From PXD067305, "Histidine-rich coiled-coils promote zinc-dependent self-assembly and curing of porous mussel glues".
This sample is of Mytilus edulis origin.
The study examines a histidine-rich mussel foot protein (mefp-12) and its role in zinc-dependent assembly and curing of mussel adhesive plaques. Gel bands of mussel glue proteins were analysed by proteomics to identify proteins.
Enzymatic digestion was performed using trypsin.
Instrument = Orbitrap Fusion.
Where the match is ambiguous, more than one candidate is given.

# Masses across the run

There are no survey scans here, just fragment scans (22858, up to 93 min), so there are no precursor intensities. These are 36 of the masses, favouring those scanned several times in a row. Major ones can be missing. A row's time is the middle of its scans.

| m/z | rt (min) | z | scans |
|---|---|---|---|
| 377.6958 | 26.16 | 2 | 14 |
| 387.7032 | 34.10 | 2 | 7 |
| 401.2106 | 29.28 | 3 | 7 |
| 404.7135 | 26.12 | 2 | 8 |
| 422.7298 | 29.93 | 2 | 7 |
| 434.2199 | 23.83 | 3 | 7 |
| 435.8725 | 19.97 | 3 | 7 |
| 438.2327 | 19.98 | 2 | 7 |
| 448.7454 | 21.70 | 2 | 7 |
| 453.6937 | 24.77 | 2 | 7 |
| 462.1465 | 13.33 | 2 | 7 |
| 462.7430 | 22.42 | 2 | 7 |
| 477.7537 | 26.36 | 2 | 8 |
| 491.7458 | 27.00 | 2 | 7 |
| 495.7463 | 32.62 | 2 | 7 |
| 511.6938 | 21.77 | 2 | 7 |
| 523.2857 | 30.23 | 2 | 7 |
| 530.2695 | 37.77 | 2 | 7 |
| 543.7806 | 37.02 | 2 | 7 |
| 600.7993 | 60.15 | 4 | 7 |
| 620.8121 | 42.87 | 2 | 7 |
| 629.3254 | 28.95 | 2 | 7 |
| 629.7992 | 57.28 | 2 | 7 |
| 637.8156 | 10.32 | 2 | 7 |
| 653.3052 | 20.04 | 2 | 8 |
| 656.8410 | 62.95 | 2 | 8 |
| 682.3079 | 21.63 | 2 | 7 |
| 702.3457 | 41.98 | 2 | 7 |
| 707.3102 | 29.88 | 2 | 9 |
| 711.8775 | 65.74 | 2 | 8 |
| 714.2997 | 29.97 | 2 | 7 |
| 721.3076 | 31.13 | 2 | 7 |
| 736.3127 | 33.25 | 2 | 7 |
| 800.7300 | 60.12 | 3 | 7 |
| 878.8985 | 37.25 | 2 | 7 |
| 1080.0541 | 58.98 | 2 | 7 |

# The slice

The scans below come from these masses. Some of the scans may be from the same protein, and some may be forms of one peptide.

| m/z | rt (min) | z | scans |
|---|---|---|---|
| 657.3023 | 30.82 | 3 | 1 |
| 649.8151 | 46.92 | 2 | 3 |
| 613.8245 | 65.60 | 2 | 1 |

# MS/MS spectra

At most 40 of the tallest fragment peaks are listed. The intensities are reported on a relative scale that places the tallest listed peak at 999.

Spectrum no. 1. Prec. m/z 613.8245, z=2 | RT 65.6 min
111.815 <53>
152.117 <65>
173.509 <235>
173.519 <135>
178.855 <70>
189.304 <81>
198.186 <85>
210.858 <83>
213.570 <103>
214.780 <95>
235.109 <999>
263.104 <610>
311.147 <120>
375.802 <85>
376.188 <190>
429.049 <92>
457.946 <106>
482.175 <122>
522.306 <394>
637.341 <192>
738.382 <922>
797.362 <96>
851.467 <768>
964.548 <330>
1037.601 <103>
Fragment annotation:
522.31 → y(4)
738.38 → y(6) +TD
851.47 → y(7) +L
964.55 → y(8) +L
263.10 → b(2) +DF
376.19 → b(3) +L
235.11 → a(2)
Best hit: DFLLTDLAYR
ID confidence: confident, 99%
Could also be: none
Source protein: guanylate cyclase (MEDL_6492, A0A8S3Q745)

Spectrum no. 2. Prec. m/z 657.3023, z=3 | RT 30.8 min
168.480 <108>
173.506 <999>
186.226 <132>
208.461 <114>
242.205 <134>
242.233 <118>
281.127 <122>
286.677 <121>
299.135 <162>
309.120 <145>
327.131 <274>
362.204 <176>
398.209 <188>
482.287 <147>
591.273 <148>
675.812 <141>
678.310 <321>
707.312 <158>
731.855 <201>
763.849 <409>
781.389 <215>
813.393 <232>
Fragment annotation:
362.20 → y(3) +SQK
591.27 → y(6) +GGD
678.31 → y(7) +S
707.31 → y(13)++
763.85 → y(14)++ +L
813.39 → y(15)++ +V
731.86 → y(14)-CH4SO++
781.39 → y(15)-CH4SO++
327.13 → b(4)-H2O
Best hit: EGSAVLRPDM(+15.99)GYSGGDSQK
ID confidence: fairly confident, 90%
Could also be: none
Source protein: Calponin (MEDL_50332, A0A8S3TXL1)

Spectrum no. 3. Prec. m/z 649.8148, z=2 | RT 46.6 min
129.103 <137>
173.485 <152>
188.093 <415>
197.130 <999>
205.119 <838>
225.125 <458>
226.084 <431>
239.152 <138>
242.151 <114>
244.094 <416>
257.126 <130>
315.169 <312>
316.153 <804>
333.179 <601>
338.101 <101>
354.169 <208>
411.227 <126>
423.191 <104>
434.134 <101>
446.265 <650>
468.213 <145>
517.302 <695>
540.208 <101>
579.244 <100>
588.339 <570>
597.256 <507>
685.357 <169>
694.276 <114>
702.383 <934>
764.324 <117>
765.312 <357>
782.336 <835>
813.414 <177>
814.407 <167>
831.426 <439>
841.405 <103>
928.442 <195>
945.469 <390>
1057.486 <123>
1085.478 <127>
Fragment annotation:
517.30 → y(3) +WRR
588.34 → y(4) +A
702.38 → y(5) +N
831.43 → y(6) +E
468.21 → b(4)
597.26 → b(5) +E
782.34 → b(7) +NA
685.36 → y(5)-NH3
813.41 → y(6)-H2O
814.41 → y(6)-NH3
579.24 → b(5)-H2O
694.28 → b(6)-NH3
764.32 → b(7)-H2O
765.31 → b(7)-NH3
Best hit: QE(-18.01)EVENAWRR
ID confidence: doubtful, 15%
Could also be: QE(-18.01)EVNEAWRR, doubtful, 10%; QEE(-18.01)VNEAWRR, doubtful, 10%; something unlisted, leaning, 65%

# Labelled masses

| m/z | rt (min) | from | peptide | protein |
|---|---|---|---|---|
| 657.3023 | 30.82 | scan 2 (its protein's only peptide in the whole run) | EGSAVLRPDM(+15.99)GYSGGDSQK | Calponin (A0A8S3TXL1) (rests on one peptide) |
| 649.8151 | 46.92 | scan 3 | QE(-18.01)EVENAWRR (only a guess) | - |
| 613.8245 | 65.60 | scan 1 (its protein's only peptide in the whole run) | DFLLTDLAYR | guanylate cyclase (A0A8S3Q745) (rests on one peptide) |